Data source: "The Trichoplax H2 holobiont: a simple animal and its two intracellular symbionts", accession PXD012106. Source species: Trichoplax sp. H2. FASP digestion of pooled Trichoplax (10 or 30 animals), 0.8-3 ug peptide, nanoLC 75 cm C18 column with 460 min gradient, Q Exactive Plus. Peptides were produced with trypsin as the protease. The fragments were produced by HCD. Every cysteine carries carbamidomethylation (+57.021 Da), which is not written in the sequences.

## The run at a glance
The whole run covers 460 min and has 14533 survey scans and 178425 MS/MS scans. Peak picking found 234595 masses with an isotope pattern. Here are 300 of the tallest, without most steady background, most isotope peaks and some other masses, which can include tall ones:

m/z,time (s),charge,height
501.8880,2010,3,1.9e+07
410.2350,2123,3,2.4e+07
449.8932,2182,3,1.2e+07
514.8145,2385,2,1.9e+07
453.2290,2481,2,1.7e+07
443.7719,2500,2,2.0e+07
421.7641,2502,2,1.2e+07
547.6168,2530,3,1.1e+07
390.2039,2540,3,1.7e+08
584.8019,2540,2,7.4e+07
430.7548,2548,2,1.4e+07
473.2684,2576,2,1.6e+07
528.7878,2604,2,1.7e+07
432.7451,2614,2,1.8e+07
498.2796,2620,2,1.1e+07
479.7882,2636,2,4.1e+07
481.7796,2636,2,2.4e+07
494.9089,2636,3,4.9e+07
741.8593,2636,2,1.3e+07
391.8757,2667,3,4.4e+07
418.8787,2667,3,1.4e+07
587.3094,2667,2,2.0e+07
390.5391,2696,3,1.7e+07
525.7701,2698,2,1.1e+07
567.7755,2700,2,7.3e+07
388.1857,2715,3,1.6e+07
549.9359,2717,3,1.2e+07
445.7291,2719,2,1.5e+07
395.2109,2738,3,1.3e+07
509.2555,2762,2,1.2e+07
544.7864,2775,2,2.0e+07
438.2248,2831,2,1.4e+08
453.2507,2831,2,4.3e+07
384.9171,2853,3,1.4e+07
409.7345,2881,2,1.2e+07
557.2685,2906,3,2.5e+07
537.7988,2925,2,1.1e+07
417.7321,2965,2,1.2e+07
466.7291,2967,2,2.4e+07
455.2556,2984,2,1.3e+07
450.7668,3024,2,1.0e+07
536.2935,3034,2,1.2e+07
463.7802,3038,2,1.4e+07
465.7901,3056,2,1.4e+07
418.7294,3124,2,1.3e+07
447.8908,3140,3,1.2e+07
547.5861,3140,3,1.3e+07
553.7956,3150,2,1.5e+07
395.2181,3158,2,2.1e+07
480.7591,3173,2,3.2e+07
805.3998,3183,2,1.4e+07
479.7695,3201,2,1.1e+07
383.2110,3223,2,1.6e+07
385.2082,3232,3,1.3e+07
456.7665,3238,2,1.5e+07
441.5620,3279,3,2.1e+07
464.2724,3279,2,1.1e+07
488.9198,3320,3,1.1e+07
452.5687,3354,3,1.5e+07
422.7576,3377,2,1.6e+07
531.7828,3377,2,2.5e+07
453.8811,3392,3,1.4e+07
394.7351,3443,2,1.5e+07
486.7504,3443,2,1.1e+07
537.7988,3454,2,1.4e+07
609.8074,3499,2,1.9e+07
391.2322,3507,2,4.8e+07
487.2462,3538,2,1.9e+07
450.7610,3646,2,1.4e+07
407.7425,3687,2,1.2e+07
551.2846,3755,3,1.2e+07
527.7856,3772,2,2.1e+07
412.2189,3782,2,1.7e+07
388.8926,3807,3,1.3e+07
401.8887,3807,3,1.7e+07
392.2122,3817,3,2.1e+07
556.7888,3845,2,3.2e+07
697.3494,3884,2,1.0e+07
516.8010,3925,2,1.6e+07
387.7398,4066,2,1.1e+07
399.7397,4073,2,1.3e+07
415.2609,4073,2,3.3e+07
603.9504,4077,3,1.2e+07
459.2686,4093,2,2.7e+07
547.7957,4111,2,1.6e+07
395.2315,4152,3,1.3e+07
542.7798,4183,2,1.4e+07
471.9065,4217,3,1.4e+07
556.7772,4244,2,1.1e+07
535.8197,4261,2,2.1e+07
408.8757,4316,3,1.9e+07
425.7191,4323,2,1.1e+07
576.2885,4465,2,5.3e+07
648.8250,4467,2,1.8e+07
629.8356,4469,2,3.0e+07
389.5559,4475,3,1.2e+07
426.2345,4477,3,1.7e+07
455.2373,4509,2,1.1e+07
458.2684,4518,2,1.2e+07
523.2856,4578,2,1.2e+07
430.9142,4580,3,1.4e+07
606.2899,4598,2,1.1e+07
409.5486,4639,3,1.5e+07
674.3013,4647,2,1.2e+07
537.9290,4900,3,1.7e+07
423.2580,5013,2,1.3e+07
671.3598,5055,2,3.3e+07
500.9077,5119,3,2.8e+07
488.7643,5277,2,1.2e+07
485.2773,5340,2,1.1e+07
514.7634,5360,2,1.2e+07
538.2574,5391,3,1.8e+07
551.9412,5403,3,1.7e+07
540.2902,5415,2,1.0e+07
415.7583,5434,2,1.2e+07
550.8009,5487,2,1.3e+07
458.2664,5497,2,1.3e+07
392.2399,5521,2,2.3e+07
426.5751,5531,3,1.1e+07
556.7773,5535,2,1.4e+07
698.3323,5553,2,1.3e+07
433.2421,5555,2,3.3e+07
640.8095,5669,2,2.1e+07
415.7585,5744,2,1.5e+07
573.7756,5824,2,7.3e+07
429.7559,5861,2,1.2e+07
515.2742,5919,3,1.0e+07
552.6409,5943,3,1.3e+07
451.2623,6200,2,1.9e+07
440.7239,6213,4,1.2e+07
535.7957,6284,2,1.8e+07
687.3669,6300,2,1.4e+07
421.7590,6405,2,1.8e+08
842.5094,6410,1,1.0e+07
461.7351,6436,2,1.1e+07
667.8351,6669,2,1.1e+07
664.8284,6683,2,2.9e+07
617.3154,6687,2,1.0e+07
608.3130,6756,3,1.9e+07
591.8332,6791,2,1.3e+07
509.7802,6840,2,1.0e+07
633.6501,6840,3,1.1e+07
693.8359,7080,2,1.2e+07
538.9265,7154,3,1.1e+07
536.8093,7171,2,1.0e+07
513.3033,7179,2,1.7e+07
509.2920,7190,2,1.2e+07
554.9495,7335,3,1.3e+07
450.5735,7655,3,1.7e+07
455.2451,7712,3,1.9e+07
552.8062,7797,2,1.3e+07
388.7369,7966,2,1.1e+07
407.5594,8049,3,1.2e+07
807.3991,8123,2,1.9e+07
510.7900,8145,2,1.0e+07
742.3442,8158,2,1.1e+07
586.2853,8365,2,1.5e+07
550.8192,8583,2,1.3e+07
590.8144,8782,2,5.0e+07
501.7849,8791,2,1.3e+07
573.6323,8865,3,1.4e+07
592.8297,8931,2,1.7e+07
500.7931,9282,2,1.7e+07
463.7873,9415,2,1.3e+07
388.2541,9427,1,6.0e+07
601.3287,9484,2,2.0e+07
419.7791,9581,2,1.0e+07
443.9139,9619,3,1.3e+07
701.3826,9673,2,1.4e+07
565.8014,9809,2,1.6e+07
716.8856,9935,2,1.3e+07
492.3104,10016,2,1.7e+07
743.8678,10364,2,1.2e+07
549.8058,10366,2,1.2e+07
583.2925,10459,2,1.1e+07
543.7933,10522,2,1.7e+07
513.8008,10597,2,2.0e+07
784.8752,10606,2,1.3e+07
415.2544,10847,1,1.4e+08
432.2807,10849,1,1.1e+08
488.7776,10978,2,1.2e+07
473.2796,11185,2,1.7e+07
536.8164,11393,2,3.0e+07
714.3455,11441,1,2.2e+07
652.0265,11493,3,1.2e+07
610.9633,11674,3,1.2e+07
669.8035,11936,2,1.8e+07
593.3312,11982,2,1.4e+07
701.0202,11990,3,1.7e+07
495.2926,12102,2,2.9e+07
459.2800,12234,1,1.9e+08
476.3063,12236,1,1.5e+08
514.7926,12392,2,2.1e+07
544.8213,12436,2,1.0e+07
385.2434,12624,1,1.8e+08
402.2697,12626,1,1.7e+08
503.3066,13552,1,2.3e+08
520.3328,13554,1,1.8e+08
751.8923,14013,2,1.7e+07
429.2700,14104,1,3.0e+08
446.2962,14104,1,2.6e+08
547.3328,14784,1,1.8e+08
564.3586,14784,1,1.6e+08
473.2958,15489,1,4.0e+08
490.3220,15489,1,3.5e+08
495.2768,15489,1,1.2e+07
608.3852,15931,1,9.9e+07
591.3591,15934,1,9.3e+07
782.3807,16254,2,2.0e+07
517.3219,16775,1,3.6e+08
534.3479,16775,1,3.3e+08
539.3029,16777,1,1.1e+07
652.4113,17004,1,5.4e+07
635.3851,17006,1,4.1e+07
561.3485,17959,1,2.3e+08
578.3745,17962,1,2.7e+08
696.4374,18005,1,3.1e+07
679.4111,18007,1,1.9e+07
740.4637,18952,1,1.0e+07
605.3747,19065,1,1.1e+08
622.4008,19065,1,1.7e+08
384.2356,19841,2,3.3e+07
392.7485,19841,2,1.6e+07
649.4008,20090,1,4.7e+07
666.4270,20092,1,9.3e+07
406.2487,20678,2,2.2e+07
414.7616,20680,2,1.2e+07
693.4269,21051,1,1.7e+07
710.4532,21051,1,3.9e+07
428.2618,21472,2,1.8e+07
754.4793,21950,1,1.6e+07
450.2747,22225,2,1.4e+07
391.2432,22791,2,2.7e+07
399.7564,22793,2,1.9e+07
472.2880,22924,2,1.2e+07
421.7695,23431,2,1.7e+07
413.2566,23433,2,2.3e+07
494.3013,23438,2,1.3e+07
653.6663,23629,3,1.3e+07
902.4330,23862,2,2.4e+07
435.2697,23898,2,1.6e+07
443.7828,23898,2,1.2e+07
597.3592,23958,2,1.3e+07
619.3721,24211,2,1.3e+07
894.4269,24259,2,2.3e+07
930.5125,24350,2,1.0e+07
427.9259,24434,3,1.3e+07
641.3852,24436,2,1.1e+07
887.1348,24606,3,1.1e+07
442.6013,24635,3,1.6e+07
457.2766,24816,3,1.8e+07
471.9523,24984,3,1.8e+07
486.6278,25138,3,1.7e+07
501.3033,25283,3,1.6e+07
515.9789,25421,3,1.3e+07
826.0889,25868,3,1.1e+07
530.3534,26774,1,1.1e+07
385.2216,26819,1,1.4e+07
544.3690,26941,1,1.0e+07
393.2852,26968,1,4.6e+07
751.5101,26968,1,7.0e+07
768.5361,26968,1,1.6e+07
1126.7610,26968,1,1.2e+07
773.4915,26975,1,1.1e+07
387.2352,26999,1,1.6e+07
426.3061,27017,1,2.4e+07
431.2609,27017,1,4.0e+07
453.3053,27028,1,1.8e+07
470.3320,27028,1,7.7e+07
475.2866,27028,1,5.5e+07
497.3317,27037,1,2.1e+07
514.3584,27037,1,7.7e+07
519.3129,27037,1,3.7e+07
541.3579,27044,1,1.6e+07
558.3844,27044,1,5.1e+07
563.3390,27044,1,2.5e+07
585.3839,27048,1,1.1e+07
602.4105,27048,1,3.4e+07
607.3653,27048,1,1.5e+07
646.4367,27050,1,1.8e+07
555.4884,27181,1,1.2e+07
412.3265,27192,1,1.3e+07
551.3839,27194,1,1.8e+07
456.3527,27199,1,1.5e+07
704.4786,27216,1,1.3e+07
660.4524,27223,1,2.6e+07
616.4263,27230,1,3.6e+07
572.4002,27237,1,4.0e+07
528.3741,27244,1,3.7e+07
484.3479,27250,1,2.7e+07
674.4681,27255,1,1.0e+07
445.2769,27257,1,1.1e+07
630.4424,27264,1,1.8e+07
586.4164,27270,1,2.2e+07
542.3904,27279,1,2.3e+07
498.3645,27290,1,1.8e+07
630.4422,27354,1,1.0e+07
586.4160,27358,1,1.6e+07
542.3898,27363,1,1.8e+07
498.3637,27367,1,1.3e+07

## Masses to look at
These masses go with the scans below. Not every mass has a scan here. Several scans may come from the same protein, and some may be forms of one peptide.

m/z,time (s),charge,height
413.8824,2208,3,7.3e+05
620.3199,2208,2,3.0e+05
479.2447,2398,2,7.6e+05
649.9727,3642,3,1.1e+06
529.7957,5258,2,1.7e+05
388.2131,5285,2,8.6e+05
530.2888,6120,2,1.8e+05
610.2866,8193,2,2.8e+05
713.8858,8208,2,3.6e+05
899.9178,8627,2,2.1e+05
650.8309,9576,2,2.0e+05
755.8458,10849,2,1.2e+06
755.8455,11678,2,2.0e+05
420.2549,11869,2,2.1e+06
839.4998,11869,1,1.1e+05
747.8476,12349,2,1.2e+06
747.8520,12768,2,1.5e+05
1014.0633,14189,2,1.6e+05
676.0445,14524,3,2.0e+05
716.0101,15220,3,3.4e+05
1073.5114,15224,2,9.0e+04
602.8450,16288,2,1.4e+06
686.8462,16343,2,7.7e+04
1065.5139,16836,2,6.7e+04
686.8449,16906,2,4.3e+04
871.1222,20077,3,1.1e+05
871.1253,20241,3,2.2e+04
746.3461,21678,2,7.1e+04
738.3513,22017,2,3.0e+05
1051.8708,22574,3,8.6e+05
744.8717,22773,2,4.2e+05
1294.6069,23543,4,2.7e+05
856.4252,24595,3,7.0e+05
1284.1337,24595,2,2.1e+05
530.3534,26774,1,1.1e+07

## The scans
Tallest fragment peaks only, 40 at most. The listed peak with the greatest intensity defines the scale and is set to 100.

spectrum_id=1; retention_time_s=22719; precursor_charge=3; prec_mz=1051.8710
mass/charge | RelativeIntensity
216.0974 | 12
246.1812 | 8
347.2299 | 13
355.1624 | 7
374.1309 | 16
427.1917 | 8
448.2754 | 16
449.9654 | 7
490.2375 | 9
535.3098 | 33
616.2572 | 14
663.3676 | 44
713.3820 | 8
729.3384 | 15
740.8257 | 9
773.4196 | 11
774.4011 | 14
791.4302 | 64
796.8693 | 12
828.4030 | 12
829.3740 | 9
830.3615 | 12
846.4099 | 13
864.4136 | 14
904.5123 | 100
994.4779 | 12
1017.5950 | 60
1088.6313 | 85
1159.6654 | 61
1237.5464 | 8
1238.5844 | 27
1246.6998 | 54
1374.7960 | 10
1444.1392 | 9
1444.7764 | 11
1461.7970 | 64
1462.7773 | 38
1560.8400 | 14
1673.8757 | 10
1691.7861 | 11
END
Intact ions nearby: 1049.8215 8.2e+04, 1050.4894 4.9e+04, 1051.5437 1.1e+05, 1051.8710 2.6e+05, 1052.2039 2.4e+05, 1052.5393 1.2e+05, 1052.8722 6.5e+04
Peaks accounted for:
246.1812: y2
347.2299: y3
448.2754: y4
535.3098: y5
663.3676: y6
791.4302: y7
904.5123: y8
1017.5950: y9
1088.6313: y10
1159.6654: y11
1246.6998: y12
1461.7970: y14
1560.8400: y15
864.4136: b7
1237.5464: b11
796.8693: b14++
1691.7861: b15
846.4099: b15++
773.4196: y7-H2O
774.4011: y7-NH3
1444.7764: y14-NH3
355.1624: b3-NH3
216.0974: internal SQ
374.1309: internal SGND
Best hit: QKDEYTVSGNDIELVSQSAALLQQSTTVK with an M+1 precursor
Probability: 0.90
Other possibilities: none

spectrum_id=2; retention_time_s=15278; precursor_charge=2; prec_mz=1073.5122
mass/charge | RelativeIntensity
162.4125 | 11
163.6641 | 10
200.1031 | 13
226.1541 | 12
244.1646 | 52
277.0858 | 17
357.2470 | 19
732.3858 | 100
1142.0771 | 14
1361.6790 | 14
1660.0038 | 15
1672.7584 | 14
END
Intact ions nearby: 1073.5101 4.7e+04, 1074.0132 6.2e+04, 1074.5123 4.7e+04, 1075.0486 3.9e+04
Peaks accounted for:
244.1646: y2
357.2470: y3
732.3858: y6
200.1031: b2
226.1541: y2-H2O
277.0858: internal M[+15.9949]E
Best hit: AQM[+15.9949]EYFNTQTALPYDLPK
Probability: 0.60
Other possibilities: anything else, probability 0.40

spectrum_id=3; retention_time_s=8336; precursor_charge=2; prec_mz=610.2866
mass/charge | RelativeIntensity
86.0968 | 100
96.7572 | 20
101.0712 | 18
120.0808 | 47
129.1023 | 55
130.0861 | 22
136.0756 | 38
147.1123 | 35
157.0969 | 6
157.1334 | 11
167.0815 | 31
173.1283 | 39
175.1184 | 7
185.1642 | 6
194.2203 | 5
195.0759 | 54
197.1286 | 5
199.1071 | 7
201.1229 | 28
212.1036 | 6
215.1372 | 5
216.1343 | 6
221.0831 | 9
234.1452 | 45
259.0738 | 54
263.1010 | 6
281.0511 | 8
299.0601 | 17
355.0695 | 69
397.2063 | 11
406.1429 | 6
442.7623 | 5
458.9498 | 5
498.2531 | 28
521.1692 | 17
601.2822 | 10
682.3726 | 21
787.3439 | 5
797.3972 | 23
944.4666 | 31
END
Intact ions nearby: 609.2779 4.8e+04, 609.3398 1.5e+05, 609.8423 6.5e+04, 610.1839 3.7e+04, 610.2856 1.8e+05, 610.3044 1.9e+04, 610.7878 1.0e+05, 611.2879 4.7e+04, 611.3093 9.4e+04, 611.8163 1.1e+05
Peaks accounted for:
147.1123: y1
234.1452: y2
397.2063: y3
498.2531: y4
682.3726: y6
797.3972: y7
944.4666: y8
129.1023: y1-H2O
130.0861: y1-NH3
216.1343: y2-H2O
212.1036: b2-CH4SO
259.0738: b2-NH3
406.1429: b3-NH3
521.1692: b4-NH3
101.0712: a1
601.2822: precursor-H2O++
197.1286: internal IT-H2O
215.1372: internal IT
263.1010: internal FD
86.0968: L/I immonium
120.0808: F immonium
136.0756: Y immonium
Best hit: QM[+15.9949]FDAITYSK
Probability: 0.99
Other possibilities: none

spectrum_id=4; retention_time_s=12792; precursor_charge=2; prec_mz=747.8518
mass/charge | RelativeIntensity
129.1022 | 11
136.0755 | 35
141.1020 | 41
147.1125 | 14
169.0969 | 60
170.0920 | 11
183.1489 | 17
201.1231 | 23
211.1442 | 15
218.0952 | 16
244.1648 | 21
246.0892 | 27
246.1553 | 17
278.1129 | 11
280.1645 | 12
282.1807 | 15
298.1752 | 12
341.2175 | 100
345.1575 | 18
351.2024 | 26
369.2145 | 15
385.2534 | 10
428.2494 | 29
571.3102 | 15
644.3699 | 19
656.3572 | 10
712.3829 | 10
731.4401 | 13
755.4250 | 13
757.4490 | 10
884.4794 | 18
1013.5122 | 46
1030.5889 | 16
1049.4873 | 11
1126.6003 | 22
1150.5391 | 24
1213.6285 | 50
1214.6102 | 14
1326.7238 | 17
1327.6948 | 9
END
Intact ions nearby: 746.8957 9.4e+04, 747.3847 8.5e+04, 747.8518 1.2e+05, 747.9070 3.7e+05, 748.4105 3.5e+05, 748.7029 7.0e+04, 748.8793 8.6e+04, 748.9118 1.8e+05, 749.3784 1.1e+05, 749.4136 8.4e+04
Peaks accounted for:
246.1553: y2
1049.4873: y9
1150.5391: y10
246.0892: b2
345.1575: b3
218.0952: a2
Best hit: NMVTSDFEPLDAR
Probability: 0.90
Other possibilities: none
Probable co-eluting peptide: APLSIEEVEVSPPK (2+, m/z 747.91): y1 147.1125, b2 169.0969, y2 244.1648, b3 282.1807, y3 341.2175, b4 369.2145, y4 428.2494, y6 656.3572, y7 755.4250, y9 1013.5122, y10 1126.6003, y11 1213.6285

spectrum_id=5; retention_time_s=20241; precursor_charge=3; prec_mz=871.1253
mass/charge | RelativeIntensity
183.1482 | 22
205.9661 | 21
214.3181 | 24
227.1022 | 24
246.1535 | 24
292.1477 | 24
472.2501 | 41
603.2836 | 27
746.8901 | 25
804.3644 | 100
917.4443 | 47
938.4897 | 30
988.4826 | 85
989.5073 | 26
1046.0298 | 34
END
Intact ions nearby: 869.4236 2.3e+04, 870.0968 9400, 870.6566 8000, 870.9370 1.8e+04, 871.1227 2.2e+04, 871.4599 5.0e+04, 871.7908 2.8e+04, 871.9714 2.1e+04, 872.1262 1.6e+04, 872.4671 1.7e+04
Peaks accounted for:
246.1535: y2
472.2501: y4
603.2836: y5
804.3644: y7
917.4443: y8
988.4826: y9
938.4897: y17++
746.8901: b14-H2O++
227.1022: internal PE
Best hit: ATFTTTLVRPTTGYIALSNMPEAR
Probability: 0.90
Other possibilities: none

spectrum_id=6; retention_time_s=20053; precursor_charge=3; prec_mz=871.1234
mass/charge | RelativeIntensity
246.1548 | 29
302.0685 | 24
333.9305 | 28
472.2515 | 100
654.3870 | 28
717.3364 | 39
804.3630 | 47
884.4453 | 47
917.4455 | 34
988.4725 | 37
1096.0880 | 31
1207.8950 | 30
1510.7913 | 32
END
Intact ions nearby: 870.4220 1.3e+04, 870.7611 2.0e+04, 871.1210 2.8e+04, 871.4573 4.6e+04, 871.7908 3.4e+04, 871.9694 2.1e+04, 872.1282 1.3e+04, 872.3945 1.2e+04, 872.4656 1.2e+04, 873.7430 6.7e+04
The same precursor as scan 5, but 3 min earlier. Recurring here: scan 5's y2, y4, y7, y8 and y9.
Peaks accounted for:
246.1548: y2
472.2515: y4
717.3364: y6
804.3630: y7
917.4455: y8
988.4725: y9
1096.0880: y20++
1510.7913: b14
Best hit: ATFTTTLVRPTTGYIALSNMPEAR
Probability: 0.90
Other possibilities: none

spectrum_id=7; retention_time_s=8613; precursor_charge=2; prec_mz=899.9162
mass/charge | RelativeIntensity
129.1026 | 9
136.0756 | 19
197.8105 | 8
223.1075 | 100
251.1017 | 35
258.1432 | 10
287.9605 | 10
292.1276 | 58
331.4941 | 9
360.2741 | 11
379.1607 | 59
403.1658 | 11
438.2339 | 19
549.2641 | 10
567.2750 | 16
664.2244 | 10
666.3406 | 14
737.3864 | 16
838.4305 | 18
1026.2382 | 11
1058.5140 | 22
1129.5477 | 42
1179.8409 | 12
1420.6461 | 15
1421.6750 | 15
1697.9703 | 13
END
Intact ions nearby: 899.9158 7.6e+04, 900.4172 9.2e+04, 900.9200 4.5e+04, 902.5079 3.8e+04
Peaks accounted for:
438.2339: y3
567.2750: y4
666.3406: y5
737.3864: y6
838.4305: y7
1058.5140: y9
1129.5477: y10
251.1017: b2
379.1607: b3
129.1026: y1-H2O
258.1432: y2-NH3
549.2641: y4-H2O
223.1075: a2
292.1276: internal YQ
136.0756: Y immonium
Best hit: SYQYQAGYTAVEYQK
Probability: 0.99
Other possibilities: none

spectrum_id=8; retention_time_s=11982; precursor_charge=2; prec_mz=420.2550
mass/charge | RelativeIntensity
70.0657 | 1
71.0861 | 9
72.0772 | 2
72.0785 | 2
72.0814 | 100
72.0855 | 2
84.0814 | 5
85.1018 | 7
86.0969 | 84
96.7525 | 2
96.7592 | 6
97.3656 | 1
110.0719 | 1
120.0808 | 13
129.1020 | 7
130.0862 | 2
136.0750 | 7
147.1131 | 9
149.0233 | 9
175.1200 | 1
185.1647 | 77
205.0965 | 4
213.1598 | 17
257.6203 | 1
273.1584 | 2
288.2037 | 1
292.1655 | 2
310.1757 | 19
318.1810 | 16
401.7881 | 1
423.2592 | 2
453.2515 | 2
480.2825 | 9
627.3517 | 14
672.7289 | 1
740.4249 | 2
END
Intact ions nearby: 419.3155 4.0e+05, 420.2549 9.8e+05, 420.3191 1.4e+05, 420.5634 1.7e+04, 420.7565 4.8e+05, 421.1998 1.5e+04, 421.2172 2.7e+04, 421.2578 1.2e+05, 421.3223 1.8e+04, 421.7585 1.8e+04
Peaks accounted for:
147.1131: y1
310.1757: y2
423.2592: y3
480.2825: y4
627.3517: y5
740.4249: y6
213.1598: b2
129.1020: y1-H2O
130.0862: y1-NH3
292.1655: y2-H2O
185.1647: a2
205.0965: internal FG
318.1810: internal LFG
72.0814: V immonium
84.0814: K-NH3 immonium
86.0969: L/I immonium
120.0808: F immonium
136.0750: Y immonium
Best hit: VLFGLYK
Probability: 0.99
Other possibilities: none

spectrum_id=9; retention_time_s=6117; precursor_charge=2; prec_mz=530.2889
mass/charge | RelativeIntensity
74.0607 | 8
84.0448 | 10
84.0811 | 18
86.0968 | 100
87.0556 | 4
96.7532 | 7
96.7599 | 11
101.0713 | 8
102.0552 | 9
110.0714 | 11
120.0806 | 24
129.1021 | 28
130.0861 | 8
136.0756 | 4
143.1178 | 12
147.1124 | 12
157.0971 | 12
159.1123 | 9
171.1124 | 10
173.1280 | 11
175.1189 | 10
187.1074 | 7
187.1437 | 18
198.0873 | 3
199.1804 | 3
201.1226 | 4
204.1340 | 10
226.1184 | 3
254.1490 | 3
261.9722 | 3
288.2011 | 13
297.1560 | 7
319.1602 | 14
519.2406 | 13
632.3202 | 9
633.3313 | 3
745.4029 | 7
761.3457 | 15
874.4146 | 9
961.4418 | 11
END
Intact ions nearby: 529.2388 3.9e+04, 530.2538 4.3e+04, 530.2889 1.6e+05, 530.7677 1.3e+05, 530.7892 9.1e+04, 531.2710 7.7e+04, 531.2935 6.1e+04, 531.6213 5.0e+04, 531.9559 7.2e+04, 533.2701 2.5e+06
Peaks accounted for:
147.1124: y1
204.1340: y2
319.1602: y3
519.2406: y5
632.3202: y6
745.4029: y7
157.0971: b2
130.0861: y1-NH3
187.1074: y2-NH3
226.1184: b3-H2O
297.1560: b4-H2O
129.1021: a2
84.0448: E-H2O immonium
84.0811: K-NH3 immonium
86.0968: L/I immonium
102.0552: E immonium
Best hit: VGSALLAEN[+0.9840]GK
Probability: 0.99
Other possibilities: none

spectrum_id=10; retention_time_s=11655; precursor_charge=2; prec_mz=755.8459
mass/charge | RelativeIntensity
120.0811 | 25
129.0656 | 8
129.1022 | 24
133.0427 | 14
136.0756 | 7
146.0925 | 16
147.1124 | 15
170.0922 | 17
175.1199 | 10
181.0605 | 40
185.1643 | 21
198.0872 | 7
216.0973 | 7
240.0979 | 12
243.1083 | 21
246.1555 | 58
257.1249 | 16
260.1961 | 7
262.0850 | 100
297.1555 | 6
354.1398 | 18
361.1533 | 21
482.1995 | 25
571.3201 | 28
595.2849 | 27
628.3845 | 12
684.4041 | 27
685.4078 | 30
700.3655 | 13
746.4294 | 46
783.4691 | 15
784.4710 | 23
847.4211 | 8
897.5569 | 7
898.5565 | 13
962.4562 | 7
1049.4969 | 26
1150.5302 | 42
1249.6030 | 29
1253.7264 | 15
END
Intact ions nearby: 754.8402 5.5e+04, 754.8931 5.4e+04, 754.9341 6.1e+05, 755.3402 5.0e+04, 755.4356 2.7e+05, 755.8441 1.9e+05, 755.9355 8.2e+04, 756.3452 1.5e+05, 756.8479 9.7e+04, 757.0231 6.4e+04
Against scan 4, the neutral mass is about 15.99 Da heavier. Shared peaks include scan 4's y2 and y9. Shifted by that mass: that scan's b2 to 262.0850, b3 to 361.1533.
Peaks accounted for:
175.1199: y1
246.1555: y2
571.3201: y5
700.3655: y6
847.4211: y7
962.4562: y8
1049.4969: y9
1249.6030: y11
262.0850: b2
361.1533: b3
198.0872: b2-CH4SO
297.1555: b3-CH4SO
120.0811: F immonium
Best hit: NM[+15.9949]VTSDFEPLDAR
Probability: 0.99
Other possibilities: none

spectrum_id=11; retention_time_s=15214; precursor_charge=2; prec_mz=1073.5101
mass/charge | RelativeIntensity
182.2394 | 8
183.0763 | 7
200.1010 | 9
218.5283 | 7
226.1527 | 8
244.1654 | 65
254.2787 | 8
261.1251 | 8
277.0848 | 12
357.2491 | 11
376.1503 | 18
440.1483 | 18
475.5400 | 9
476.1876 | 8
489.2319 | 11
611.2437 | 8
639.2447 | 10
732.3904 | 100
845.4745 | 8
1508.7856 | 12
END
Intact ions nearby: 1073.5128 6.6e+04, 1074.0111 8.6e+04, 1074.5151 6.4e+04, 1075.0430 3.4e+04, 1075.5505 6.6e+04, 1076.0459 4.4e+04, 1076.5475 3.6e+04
Peaks accounted for:
244.1654: y2
357.2491: y3
732.3904: y6
845.4745: y7
200.1010: b2
639.2447: b5
226.1527: y2-H2O
183.0763: b2-NH3
261.1251: internal PY
277.0848: internal M[+15.9949]E
376.1503: internal PYD
440.1483: internal M[+15.9949]EY
489.2319: internal LPYD
Best hit: AQM[+15.9949]EYFNTQTALPYDLPK
Probability: 0.90
Other possibilities: none

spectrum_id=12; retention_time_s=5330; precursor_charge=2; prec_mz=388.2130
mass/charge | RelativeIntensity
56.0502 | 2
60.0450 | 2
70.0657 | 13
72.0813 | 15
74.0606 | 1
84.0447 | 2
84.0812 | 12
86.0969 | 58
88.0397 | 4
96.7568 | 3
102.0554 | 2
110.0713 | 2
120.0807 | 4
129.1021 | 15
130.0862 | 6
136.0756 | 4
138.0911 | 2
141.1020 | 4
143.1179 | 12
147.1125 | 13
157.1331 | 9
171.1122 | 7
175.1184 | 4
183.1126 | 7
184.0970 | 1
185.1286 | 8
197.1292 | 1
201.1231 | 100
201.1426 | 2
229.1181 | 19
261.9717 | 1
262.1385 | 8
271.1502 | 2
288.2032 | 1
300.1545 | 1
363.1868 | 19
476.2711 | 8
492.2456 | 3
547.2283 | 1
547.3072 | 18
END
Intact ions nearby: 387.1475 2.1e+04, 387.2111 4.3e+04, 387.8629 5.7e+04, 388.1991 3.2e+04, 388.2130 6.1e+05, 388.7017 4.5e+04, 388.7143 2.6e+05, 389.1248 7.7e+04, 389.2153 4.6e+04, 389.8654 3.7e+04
Peaks accounted for:
147.1125: y1
262.1385: y2
363.1868: y3
476.2711: y4
547.3072: y5
229.1181: b2
300.1545: b3
129.1021: y1-H2O
130.0862: y1-NH3
88.0397: a1
201.1231: a2
157.1331: internal LA-CO
185.1286: internal LA
74.0606: T immonium
84.0812: K-NH3 immonium
86.0969: L/I immonium
Best hit: DLAITDK
Probability: 0.98
Other possibilities: none

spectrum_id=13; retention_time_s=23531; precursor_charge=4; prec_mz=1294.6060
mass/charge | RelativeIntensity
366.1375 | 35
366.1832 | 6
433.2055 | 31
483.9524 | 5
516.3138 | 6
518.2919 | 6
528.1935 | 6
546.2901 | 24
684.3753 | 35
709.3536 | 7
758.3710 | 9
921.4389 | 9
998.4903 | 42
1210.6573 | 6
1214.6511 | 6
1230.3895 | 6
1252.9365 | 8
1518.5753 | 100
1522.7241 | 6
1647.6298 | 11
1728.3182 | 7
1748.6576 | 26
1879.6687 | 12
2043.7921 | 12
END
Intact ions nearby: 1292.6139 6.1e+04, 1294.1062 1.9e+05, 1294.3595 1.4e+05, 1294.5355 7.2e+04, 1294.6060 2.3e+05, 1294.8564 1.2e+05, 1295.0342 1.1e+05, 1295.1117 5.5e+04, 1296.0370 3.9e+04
Peaks accounted for: no assignments
Best hit: no reliable match

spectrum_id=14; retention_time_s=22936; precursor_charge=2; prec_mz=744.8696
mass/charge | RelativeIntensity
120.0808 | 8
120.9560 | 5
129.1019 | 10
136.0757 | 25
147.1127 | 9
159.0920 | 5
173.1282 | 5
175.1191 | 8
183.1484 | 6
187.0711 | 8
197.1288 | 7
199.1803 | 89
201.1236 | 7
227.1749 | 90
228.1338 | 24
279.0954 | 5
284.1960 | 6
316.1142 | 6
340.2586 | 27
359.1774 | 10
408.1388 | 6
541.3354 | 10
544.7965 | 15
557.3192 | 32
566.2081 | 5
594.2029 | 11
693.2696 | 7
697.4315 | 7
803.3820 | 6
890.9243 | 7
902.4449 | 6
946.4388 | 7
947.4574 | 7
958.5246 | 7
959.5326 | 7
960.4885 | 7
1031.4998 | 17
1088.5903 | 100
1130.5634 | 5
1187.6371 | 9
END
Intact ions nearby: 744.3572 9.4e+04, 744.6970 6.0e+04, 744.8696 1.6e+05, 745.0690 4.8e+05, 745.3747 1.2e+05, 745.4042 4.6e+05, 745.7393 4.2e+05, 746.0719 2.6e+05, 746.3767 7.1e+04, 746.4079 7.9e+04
Peaks accounted for:
175.1191: y1
557.3192: y4
803.3820: y6
902.4449: y7
1031.4998: y8
1130.5634: y9
228.1338: b2
359.1774: b3
159.0920: W immonium
Best hit: INMVEVMDPWVR
Probability: 0.99
Other possibilities: none
Probable co-eluting peptide: ILLIGEEDYVPYMRPPLSK (3+, m/z 745.07): y1 147.1127, b2 227.1749, b3 340.2586, y5 541.3354, y6 697.4315, y9 1088.5903

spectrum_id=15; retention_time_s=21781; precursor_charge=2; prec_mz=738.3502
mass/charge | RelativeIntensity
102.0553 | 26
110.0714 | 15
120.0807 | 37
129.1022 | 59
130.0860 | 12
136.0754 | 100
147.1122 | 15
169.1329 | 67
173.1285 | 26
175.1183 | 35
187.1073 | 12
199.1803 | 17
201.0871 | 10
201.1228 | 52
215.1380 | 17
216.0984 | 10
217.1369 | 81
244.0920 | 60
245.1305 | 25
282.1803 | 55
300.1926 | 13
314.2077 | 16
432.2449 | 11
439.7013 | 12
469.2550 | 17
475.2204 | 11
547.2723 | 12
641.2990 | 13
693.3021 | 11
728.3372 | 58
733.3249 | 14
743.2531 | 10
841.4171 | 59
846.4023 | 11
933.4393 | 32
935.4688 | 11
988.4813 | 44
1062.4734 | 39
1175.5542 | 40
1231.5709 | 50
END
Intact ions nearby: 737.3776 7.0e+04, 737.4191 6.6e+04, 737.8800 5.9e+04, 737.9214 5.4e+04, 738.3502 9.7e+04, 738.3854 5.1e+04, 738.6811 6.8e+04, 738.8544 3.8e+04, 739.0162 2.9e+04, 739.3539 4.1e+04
Peaks accounted for:
175.1183: y1
469.2550: y3
641.2990: y5
728.3372: y6
841.4171: y7
988.4813: y8
1231.5709: y10
245.1305: b2
217.1369: a2
120.0807: F immonium
Best hit: IMDQFLSGDFFR
Probability: 0.99
Other possibilities: none

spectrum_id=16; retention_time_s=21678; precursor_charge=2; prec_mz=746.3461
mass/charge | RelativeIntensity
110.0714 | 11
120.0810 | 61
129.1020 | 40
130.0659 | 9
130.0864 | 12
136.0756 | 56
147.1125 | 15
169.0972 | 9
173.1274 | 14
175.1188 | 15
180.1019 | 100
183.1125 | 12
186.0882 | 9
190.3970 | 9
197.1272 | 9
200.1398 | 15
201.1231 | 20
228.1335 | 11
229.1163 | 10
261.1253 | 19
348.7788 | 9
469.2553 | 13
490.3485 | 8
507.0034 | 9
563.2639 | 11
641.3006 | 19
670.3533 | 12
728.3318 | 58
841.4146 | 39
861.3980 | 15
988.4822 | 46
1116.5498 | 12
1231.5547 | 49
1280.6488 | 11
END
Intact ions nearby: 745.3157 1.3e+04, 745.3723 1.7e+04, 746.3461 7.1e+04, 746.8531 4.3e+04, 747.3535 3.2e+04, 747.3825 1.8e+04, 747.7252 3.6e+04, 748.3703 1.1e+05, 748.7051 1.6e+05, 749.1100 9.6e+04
Against scan 15, this peptide measures about 15.99 Da heavier. The peaks in common include scan 15's y1, y3, y5, y6, y7 and y8. Shifted by that mass: scan 15's b2 to 261.1253.
Peaks accounted for:
175.1188: y1
469.2553: y3
641.3006: y5
728.3318: y6
841.4146: y7
988.4822: y8
1116.5498: y9
261.1253: b2
197.1272: b2-CH4SO
173.1274: internal LS-CO
183.1125: internal LS-H2O
201.1231: internal LS
120.0810: F immonium
Best hit: IM[+15.9949]DQFLSGDFFR
Probability: 0.90
Other possibilities: none

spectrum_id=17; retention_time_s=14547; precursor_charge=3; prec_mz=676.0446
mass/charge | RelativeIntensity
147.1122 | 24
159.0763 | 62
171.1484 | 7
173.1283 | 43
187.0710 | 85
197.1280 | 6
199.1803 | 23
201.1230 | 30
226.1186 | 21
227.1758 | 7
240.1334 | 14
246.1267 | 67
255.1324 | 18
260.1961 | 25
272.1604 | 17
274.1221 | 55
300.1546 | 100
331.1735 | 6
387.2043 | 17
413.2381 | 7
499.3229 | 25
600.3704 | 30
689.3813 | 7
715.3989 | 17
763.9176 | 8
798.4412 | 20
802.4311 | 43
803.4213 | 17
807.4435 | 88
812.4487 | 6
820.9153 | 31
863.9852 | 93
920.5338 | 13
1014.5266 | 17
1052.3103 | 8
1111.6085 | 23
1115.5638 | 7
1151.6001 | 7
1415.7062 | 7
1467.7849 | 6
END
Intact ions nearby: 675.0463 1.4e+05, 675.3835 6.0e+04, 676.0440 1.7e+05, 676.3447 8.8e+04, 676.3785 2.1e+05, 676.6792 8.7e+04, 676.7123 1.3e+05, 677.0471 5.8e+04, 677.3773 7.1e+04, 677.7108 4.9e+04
Peaks accounted for:
147.1122: y1
260.1961: y2
499.3229: y5
600.3704: y6
715.3989: y7
802.4311: y8
807.4435: y16++
863.9852: y17++
920.5338: y18++
187.0710: b2
300.1546: b3
413.2381: b4
1111.6085: b11
798.4412: y16-H2O++
159.0763: a2
272.1604: a3
173.1283: internal IS-CO
199.1803: internal LI-CO
201.1230: internal IS
227.1758: internal LI
240.1334: internal PAA
331.1735: internal SSR
Best hit: DALISSRPISALSDTPAAIK
Probability: 0.99
Other possibilities: none

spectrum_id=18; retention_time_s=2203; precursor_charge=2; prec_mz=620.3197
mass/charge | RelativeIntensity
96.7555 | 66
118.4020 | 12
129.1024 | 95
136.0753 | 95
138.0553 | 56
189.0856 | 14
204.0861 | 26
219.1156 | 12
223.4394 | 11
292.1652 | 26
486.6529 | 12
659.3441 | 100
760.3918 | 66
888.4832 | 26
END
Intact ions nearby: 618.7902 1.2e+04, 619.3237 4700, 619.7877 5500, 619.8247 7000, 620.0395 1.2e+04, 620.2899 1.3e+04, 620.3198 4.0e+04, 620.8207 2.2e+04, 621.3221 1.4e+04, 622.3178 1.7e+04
Peaks accounted for:
659.3441: y6
760.3918: y7
888.4832: y8
189.0856: b2
292.1652: internal YK
136.0753: Y immonium
Best hit: STYKTPQGTTR
Probability: 0.90
Other possibilities: none

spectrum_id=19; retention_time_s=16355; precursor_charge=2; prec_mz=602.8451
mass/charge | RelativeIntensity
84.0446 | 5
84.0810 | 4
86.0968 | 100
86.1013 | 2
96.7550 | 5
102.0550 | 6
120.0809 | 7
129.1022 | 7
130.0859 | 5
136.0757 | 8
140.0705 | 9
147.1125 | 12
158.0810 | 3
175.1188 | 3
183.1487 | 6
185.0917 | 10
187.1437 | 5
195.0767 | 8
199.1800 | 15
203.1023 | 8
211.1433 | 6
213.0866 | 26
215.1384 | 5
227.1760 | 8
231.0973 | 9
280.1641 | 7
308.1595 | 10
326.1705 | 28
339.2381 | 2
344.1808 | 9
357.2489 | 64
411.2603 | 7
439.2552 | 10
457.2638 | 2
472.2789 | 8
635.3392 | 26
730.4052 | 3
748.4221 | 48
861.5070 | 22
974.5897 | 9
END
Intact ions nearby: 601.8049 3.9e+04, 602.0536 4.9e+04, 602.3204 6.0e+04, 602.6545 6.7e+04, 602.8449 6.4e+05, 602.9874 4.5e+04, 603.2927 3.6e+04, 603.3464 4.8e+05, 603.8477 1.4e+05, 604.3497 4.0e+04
Peaks accounted for:
147.1125: y1
357.2489: y3
472.2789: y4
635.3392: y5
748.4221: y6
861.5070: y7
974.5897: y8
231.0973: b2
344.1808: b3
457.2638: b4
129.1022: y1-H2O
130.0859: y1-NH3
339.2381: y3-H2O
730.4052: y6-H2O
213.0866: b2-H2O
326.1705: b3-H2O
439.2552: b4-H2O
102.0550: a1
203.1023: a2
183.1487: internal PL-CO
187.1437: internal TL-CO
199.1800: internal LL-CO
211.1433: internal PL
215.1384: internal TL
227.1760: internal LL
84.0446: E-H2O immonium
84.0810: K-NH3 immonium
86.0968: L/I immonium
136.0757: Y immonium
Best hit: ETLLLYDPLK
Probability: 0.99
Other possibilities: none

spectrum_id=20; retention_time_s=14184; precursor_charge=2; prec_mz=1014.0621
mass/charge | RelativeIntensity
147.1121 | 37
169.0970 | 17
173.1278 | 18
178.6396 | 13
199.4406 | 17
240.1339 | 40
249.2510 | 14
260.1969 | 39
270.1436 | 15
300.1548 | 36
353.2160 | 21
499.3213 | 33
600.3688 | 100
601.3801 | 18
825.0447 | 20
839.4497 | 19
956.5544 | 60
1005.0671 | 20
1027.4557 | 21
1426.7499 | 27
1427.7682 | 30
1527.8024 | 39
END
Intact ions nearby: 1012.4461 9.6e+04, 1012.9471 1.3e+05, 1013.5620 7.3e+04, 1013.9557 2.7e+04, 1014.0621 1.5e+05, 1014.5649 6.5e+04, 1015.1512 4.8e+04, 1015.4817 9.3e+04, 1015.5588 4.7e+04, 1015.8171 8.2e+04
Peaks accounted for:
147.1121: y1
260.1969: y2
499.3213: y5
600.3688: y6
300.1548: b3
1426.7499: b14
1527.8024: b15
839.4497: b17-H2O++
169.0970: internal PA
240.1339: internal PAA
270.1436: internal TPA
353.2160: internal PAAI
Best hit: DALISSRPISALSDTPAAIK with an M+1 precursor
Probability: 0.90
Other possibilities: none

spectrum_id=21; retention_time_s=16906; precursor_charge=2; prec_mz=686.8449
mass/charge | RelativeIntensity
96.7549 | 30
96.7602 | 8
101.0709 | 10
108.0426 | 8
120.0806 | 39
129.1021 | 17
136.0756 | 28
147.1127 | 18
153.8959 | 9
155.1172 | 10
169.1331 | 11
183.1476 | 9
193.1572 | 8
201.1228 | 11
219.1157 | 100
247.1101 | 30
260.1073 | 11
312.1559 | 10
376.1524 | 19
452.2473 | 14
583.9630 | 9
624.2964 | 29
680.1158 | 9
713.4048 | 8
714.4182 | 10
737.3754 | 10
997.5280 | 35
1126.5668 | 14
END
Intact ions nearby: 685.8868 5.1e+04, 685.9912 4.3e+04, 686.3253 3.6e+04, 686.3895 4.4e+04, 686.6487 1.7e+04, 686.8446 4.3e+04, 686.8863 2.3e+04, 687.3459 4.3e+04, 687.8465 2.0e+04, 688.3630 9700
Peaks accounted for:
147.1127: y1
452.2473: y4
624.2964: y6
737.3754: y7
997.5280: y9
1126.5668: y10
247.1101: b2
376.1524: b3
129.1021: y1-H2O
312.1559: b3-CH4SO
219.1157: a2
120.0806: F immonium
Best hit: M[+15.9949]VEFILGDTGFK
Probability: 0.99
Other possibilities: none

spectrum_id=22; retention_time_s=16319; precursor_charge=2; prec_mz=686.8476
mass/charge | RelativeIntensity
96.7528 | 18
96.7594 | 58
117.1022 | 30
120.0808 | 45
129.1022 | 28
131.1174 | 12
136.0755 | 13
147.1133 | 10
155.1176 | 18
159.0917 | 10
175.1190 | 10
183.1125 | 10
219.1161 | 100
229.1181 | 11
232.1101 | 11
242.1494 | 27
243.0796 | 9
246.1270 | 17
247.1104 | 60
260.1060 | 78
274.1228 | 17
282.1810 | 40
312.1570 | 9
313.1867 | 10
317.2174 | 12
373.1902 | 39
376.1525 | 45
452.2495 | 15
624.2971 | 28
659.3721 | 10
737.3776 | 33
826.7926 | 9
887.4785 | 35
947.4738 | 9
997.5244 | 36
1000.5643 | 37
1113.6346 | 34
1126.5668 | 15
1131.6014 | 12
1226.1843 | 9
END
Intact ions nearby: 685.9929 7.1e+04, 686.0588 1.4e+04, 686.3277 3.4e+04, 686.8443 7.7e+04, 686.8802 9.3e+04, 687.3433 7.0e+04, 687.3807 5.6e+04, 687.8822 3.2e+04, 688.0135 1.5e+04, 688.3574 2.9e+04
The same precursor as scan 21, but 10 min earlier. Shared peaks include that scan's b2, b3, y1, y4, y6, y7, y9 and y10.
Peaks accounted for:
147.1133: y1
452.2495: y4
624.2971: y6
737.3776: y7
997.5244: y9
1126.5668: y10
247.1104: b2
376.1525: b3
129.1022: y1-H2O
183.1125: b2-CH4SO
312.1570: b3-CH4SO
219.1161: a2
120.0808: F immonium
Best hit: M[+15.9949]VEFILGDTGFK
Probability: 0.99
Other possibilities: none

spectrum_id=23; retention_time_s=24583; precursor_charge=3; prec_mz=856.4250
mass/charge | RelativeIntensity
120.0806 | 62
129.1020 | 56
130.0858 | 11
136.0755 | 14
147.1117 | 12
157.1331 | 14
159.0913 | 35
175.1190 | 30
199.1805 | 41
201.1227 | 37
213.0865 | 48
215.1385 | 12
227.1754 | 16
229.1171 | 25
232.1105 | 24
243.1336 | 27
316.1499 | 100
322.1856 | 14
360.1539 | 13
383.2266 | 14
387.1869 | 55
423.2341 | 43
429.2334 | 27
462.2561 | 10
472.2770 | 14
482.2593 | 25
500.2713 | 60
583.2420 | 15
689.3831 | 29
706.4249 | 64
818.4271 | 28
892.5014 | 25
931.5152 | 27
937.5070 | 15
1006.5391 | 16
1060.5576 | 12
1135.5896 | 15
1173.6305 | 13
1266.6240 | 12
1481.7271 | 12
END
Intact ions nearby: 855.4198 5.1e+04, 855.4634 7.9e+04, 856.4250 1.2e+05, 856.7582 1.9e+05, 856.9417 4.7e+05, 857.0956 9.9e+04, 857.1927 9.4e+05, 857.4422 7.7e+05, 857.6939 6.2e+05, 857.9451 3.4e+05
Peaks accounted for:
175.1190: y1
322.1856: y2
423.2341: y3
706.4249: y6
892.5014: y7
1006.5391: y8
1135.5896: y9
1266.6240: y10
1481.7271: y13
316.1499: b3
429.2334: b4
500.2713: b5
482.2593: b5-H2O
472.2770: a5
201.1227: internal DL-CO
213.0865: internal PD
215.1385: internal IT
229.1171: internal DL
360.1539: internal PDF
120.0806: F immonium
159.0913: W immonium
Best hit: SDLIAIPDFNSGAMENWGLITFR
Probability: 0.99
Other possibilities: none
Probable co-eluting peptide: ILKPNNEQPDEFEQSVAQAILELELNSDLK (4+, m/z 856.94): y1 147.1117, b2 227.1754, y4 462.2561, y6 689.3831, y7 818.4271, b8 937.5070, y10 1173.6305

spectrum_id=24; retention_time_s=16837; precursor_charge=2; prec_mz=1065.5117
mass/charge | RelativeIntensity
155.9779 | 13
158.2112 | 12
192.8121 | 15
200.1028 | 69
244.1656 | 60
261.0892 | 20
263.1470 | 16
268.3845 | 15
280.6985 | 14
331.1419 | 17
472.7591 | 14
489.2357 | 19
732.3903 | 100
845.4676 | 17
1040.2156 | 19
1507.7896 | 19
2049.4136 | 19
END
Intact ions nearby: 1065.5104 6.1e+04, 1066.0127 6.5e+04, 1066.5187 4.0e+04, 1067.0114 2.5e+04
Relative to scan 11, this peptide measures about 16.00 Da lighter. The peaks in common include scan 11's b2, y2, y6 and y7.
Peaks accounted for:
244.1656: y2
732.3903: y6
845.4676: y7
1507.7896: y13
200.1028: b2
331.1419: b3
261.0892: internal ME
489.2357: internal LPYD
Best hit: AQMEYFNTQTALPYDLPK
Probability: 0.90
Other possibilities: none

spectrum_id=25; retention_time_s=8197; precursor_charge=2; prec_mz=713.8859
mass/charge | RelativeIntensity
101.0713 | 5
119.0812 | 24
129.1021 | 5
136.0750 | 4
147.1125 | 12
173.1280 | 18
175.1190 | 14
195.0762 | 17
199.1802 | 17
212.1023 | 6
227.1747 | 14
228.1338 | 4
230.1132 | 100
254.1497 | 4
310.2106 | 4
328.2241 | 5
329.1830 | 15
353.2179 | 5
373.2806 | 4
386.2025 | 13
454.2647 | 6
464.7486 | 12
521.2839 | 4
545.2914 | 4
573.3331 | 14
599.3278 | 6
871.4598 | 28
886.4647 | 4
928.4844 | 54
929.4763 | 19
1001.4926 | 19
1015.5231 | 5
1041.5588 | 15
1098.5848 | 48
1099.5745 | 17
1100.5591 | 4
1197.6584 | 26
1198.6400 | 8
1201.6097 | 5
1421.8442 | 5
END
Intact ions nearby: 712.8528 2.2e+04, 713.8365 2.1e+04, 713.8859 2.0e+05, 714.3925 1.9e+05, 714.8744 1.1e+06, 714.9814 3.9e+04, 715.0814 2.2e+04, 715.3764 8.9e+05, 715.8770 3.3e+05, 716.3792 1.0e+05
Peaks accounted for:
175.1190: y1
573.3331: y5
871.4598: y8
928.4844: y9
464.7486: y9++
1041.5588: y10
521.2839: y10++
1098.5848: y11
1197.6584: y12
599.3278: y12++
230.1132: b2
329.1830: b3
386.2025: b4
212.1023: b2-H2O
228.1338: internal QV
101.0713: Q immonium
Best hit: TQVGLGPNSPSITR
Probability: 0.99
Other possibilities: none

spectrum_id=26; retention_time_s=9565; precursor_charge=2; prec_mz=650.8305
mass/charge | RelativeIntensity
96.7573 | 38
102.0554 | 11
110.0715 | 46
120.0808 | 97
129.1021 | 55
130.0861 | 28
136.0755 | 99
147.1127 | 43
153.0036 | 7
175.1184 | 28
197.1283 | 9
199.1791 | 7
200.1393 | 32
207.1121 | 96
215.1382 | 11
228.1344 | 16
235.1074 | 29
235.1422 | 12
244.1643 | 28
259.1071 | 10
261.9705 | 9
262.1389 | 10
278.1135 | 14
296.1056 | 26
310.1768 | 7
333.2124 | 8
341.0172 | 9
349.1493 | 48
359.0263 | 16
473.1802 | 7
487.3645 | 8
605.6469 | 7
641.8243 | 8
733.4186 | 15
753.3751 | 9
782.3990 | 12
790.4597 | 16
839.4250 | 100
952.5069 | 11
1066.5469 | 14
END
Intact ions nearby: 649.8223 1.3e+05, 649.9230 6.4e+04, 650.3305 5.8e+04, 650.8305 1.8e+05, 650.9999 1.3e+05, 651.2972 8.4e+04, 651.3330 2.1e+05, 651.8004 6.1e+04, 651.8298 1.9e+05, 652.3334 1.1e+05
Peaks accounted for:
147.1127: y1
333.2124: y3
782.3990: y8
839.4250: y9
952.5069: y10
1066.5469: y11
235.1074: b2
349.1493: b3
129.1021: y1-H2O
130.0861: y1-NH3
207.1121: a2
641.8243: precursor-H2O++
200.1393: internal NL-CO
228.1344: internal NL
278.1135: internal YN
120.0808: F immonium
136.0755: Y immonium
Best hit: AYNLGSGTGFSVK
Probability: 0.99
Other possibilities: none

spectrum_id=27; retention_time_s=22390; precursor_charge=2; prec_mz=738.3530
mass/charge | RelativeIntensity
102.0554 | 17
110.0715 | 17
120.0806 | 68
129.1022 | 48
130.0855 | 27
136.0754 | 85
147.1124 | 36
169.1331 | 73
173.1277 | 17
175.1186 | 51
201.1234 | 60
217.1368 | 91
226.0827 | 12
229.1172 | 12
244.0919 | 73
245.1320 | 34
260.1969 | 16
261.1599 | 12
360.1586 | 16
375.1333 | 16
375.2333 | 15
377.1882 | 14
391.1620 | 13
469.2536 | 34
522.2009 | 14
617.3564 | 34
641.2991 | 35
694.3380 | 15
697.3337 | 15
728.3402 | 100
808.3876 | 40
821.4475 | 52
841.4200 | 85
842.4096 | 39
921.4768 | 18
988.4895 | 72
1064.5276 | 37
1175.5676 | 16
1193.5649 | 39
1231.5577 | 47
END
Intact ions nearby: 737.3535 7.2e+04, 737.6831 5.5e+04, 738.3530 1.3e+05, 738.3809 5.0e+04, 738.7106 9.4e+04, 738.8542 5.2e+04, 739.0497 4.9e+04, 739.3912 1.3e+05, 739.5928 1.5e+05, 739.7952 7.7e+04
The same precursor as scan 15, but 10 min later. The peaks in common include scan 15's b2, y1, y3, y5, y6, y7 and y8.
Peaks accounted for:
175.1186: y1
469.2536: y3
641.2991: y5
728.3402: y6
841.4200: y7
988.4895: y8
245.1320: b2
360.1586: b3
217.1368: a2
173.1277: internal LS-CO
201.1234: internal LS
244.0919: internal DQ
261.1599: internal FL
375.1333: internal MDQ
391.1620: internal DQF
522.2009: internal MDQF
120.0806: F immonium
Best hit: IMDQFLSGDFFR
Probability: 0.99
Other possibilities: none

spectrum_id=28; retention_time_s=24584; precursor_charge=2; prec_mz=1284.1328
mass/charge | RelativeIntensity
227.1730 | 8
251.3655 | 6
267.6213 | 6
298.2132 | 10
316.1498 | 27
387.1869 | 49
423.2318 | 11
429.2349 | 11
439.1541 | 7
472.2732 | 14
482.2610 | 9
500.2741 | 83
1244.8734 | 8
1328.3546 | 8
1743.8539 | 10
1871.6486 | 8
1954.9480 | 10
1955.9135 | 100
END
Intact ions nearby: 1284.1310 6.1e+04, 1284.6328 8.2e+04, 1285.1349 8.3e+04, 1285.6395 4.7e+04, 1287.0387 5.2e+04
Same neutral mass as scan 23, in a different charge state and at about the same time. Recurring here: scan 23's b3, b4, b5 and y3.
Peaks accounted for:
423.2318: y3
1954.9480: y17
316.1498: b3
429.2349: b4
500.2741: b5
482.2610: b5-H2O
298.2132: internal LIA
Best hit: SDLIAIPDFNSGAMENWGLITFR
Probability: 0.60
Other possibilities: anything else, probability 0.40

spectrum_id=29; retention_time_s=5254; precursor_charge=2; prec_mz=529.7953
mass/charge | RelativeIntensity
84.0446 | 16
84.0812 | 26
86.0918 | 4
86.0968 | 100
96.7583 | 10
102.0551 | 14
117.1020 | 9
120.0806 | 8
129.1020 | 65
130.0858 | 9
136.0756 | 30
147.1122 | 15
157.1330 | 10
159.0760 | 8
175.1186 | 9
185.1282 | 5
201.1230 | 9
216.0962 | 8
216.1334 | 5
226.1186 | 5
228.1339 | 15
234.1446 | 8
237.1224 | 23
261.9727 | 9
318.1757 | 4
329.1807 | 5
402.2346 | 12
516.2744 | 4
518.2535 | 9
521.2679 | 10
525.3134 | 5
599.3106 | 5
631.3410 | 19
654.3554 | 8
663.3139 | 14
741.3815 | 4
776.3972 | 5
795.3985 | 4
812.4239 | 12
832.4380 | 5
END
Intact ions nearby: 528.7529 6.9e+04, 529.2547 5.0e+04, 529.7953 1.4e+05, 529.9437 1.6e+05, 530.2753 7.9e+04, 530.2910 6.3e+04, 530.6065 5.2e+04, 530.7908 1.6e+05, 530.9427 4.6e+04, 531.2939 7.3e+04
Compared with scan 9, this peptide measures about 0.99 Da lighter. Recurring here: scan 9's y1. Shifted by that mass: that scan's y3 to 318.1757, y5 to 518.2535, y6 to 631.3410.
Peaks accounted for:
147.1122: y1
318.1757: y3
518.2535: y5
631.3410: y6
130.0858: y1-NH3
226.1186: b3-H2O
129.1020: a2
216.1334: a3
157.1330: internal AL-CO
159.0760: internal SA
185.1282: internal AL
216.0962: internal GSA
329.1807: internal GSAL
84.0446: E-H2O immonium
84.0812: K-NH3 immonium
86.0968: L/I immonium
102.0551: E immonium
Best hit: VGSALLAENGK
Probability: 0.90
Other possibilities: none
Probable co-eluting peptide: RPISAESAIM[+15.9949]NPASK (3+, m/z 529.94): y2 234.1446, y4 402.2346, y5 516.2744, b5 525.3134, b6 654.3554, y6 663.3139, y7 776.3972, b8 812.4239

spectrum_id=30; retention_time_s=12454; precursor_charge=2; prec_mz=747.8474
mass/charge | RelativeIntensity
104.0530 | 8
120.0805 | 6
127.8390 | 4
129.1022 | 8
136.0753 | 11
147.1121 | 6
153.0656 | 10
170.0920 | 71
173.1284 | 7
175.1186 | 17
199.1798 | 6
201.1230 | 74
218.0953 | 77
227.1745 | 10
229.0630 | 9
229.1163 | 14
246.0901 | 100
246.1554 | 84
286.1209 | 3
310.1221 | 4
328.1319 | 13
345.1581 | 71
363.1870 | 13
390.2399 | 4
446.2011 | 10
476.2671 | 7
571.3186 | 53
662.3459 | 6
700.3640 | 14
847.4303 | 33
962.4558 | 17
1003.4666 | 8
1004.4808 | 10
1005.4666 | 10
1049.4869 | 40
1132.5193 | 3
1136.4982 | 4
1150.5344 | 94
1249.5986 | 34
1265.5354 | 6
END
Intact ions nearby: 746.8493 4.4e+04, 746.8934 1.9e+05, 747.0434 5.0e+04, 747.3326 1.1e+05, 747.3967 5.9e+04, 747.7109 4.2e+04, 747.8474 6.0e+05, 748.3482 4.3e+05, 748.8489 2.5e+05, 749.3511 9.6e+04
Same precursor as scan 4, but 6 min earlier. The peaks in common include scan 4's b2, b3, y2, y9 and y10.
Peaks accounted for:
175.1186: y1
246.1554: y2
571.3186: y5
700.3640: y6
847.4303: y7
962.4558: y8
1049.4869: y9
1150.5344: y10
1249.5986: y11
246.0901: b2
345.1581: b3
446.2011: b4
1132.5193: y10-H2O
229.0630: b2-NH3
328.1319: b3-NH3
218.0953: a2
173.1284: internal VT-CO
201.1230: internal VT
229.1163: internal LD
104.0530: M immonium
120.0805: F immonium
Best hit: NMVTSDFEPLDAR
Probability: 0.99
Other possibilities: none

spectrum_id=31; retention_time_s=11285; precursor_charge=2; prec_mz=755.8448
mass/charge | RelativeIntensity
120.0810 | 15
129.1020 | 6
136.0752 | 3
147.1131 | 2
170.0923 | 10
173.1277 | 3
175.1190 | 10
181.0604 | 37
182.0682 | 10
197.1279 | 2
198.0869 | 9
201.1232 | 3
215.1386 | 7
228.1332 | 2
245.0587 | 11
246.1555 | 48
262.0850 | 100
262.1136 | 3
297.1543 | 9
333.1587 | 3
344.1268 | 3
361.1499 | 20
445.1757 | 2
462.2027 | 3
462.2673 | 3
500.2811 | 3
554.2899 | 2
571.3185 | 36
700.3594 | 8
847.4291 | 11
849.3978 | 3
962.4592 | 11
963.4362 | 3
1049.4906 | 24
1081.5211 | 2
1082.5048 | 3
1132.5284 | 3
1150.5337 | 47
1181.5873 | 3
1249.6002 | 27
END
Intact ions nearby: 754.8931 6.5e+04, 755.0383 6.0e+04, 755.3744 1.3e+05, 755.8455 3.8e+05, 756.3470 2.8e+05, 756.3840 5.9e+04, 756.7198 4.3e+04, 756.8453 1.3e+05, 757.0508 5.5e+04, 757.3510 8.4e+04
The same precursor as scan 10, but 6 min earlier. Recurring here: scan 10's y1, y2, y5, y6, y7, y8, y9 and y11.
Peaks accounted for:
175.1190: y1
246.1555: y2
571.3185: y5
700.3594: y6
847.4291: y7
962.4592: y8
1049.4906: y9
1150.5337: y10
1249.6002: y11
262.0850: b2
361.1499: b3
462.2027: b4
554.2899: y5-NH3
1132.5284: y10-H2O
198.0869: b2-CH4SO
245.0587: b2-NH3
297.1543: b3-CH4SO
344.1268: b3-NH3
445.1757: b4-NH3
333.1587: a3
173.1277: internal VT-CO
201.1232: internal VT
120.0810: F immonium
Best hit: NM[+15.9949]VTSDFEPLDAR
Probability: 0.99
Other possibilities: none

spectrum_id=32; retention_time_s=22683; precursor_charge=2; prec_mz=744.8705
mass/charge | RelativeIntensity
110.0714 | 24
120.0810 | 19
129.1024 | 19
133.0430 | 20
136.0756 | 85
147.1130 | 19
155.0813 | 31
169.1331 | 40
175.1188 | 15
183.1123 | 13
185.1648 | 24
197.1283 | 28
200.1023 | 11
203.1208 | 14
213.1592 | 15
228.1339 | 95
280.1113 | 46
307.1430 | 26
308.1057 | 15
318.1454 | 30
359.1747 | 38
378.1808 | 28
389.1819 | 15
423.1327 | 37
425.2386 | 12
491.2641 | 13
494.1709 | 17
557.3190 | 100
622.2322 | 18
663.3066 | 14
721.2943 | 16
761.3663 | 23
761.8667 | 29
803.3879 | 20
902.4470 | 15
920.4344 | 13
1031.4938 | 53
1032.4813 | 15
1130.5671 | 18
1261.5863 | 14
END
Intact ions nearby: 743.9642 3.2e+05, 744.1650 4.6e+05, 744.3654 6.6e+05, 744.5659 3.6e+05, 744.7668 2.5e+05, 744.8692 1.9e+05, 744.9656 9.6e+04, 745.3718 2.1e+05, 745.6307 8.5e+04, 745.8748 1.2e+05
Same precursor as scan 14, but 4 min earlier. The peaks in common include scan 14's b2, b3, y1, y4, y6, y7, y8 and y9.
Peaks accounted for:
175.1188: y1
557.3190: y4
803.3879: y6
902.4470: y7
1031.4938: y8
1130.5671: y9
228.1339: b2
359.1747: b3
Best hit: INMVEVMDPWVR
Probability: 0.99
Other possibilities: none

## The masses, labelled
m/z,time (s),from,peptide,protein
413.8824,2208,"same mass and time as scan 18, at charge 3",STYKTPQGTTR,Aminopeptidase (B3S7T8)
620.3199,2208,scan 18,STYKTPQGTTR,Aminopeptidase (B3S7T8)
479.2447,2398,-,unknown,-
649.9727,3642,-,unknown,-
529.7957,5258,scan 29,VGSALLAENGK,Cytidine deaminase (B3RZD2)
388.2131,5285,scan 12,DLAITDK,Aminopeptidase (B3S7T8)
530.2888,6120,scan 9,VGSALLAEN[+0.9840]GK,Cytidine deaminase (B3RZD2)
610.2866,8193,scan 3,QM[+15.9949]FDAITYSK,Aminopeptidase (B3S7T8)
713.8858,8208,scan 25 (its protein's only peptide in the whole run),TQVGLGPNSPSITR,Fibronectin type-III domain-containing protein (B3S1F7) (rests on one peptide)
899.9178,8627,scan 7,SYQYQAGYTAVEYQK,Aminopeptidase (B3S7T8)
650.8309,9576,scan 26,AYNLGSGTGFSVK,UDP-glucose 4-epimerase (B3S254)
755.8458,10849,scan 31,NM[+15.9949]VTSDFEPLDAR,Aminopeptidase (B3S7T8)
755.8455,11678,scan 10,NM[+15.9949]VTSDFEPLDAR,Aminopeptidase (B3S7T8)
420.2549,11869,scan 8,VLFGLYK,Aminopeptidase (B3S7T8)
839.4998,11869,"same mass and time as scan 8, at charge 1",VLFGLYK,Aminopeptidase (B3S7T8)
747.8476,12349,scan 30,NMVTSDFEPLDAR,Aminopeptidase (B3S7T8)
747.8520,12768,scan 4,NMVTSDFEPLDAR,Aminopeptidase (B3S7T8)
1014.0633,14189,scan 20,DALISSRPISALSDTPAAIK with an M+1 precursor,Aminopeptidase (B3S7T8)
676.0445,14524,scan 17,DALISSRPISALSDTPAAIK,Aminopeptidase (B3S7T8)
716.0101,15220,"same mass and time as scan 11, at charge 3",AQM[+15.9949]EYFNTQTALPYDLPK,Aminopeptidase (B3S7T8)
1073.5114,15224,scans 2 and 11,AQM[+15.9949]EYFNTQTALPYDLPK,Aminopeptidase (B3S7T8)
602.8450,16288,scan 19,ETLLLYDPLK,Aminopeptidase (B3S7T8)
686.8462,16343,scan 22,M[+15.9949]VEFILGDTGFK,Aminopeptidase (B3S7T8)
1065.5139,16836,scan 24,AQMEYFNTQTALPYDLPK,Aminopeptidase (B3S7T8)
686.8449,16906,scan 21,M[+15.9949]VEFILGDTGFK,Aminopeptidase (B3S7T8)
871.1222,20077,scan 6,ATFTTTLVRPTTGYIALSNMPEAR,Aminopeptidase (B3S7T8)
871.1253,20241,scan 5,ATFTTTLVRPTTGYIALSNMPEAR,Aminopeptidase (B3S7T8)
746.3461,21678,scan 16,IM[+15.9949]DQFLSGDFFR,Aminopeptidase (B3S7T8)
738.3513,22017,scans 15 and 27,IMDQFLSGDFFR,Aminopeptidase (B3S7T8)
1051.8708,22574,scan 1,QKDEYTVSGNDIELVSQSAALLQQSTTVK with an M+1 precursor,Large ribosomal subunit protein uL6 (B3S9U4)
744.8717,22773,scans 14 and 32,INMVEVMDPWVR,Aminopeptidase (B3S7T8)
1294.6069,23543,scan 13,unknown,-
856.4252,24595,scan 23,SDLIAIPDFNSGAMENWGLITFR,Aminopeptidase (B3S7T8)
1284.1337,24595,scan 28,SDLIAIPDFNSGAMENWGLITFR (uncertain),"Aminopeptidase (B3S7T8), if the peptide is right"
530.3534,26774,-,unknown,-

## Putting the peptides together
- Scans 3, 4, 5, 6, 7, 8, 10, 11, 12, 14, 15, 16, 17, 18, 19, 20, 21, 22, 23, 24, 27, 30, 31 and 32: 14 peptides of Aminopeptidase (TRIADDRAFT_36517, B3S7T8, Trichoplax adhaerens). These scans cover residues 50-56, 109-139, 152-190, 243-293, 351-362, 367-396, 403-414 and 446-457 of its 874 residues. Scans 2 and 28 may belong here too.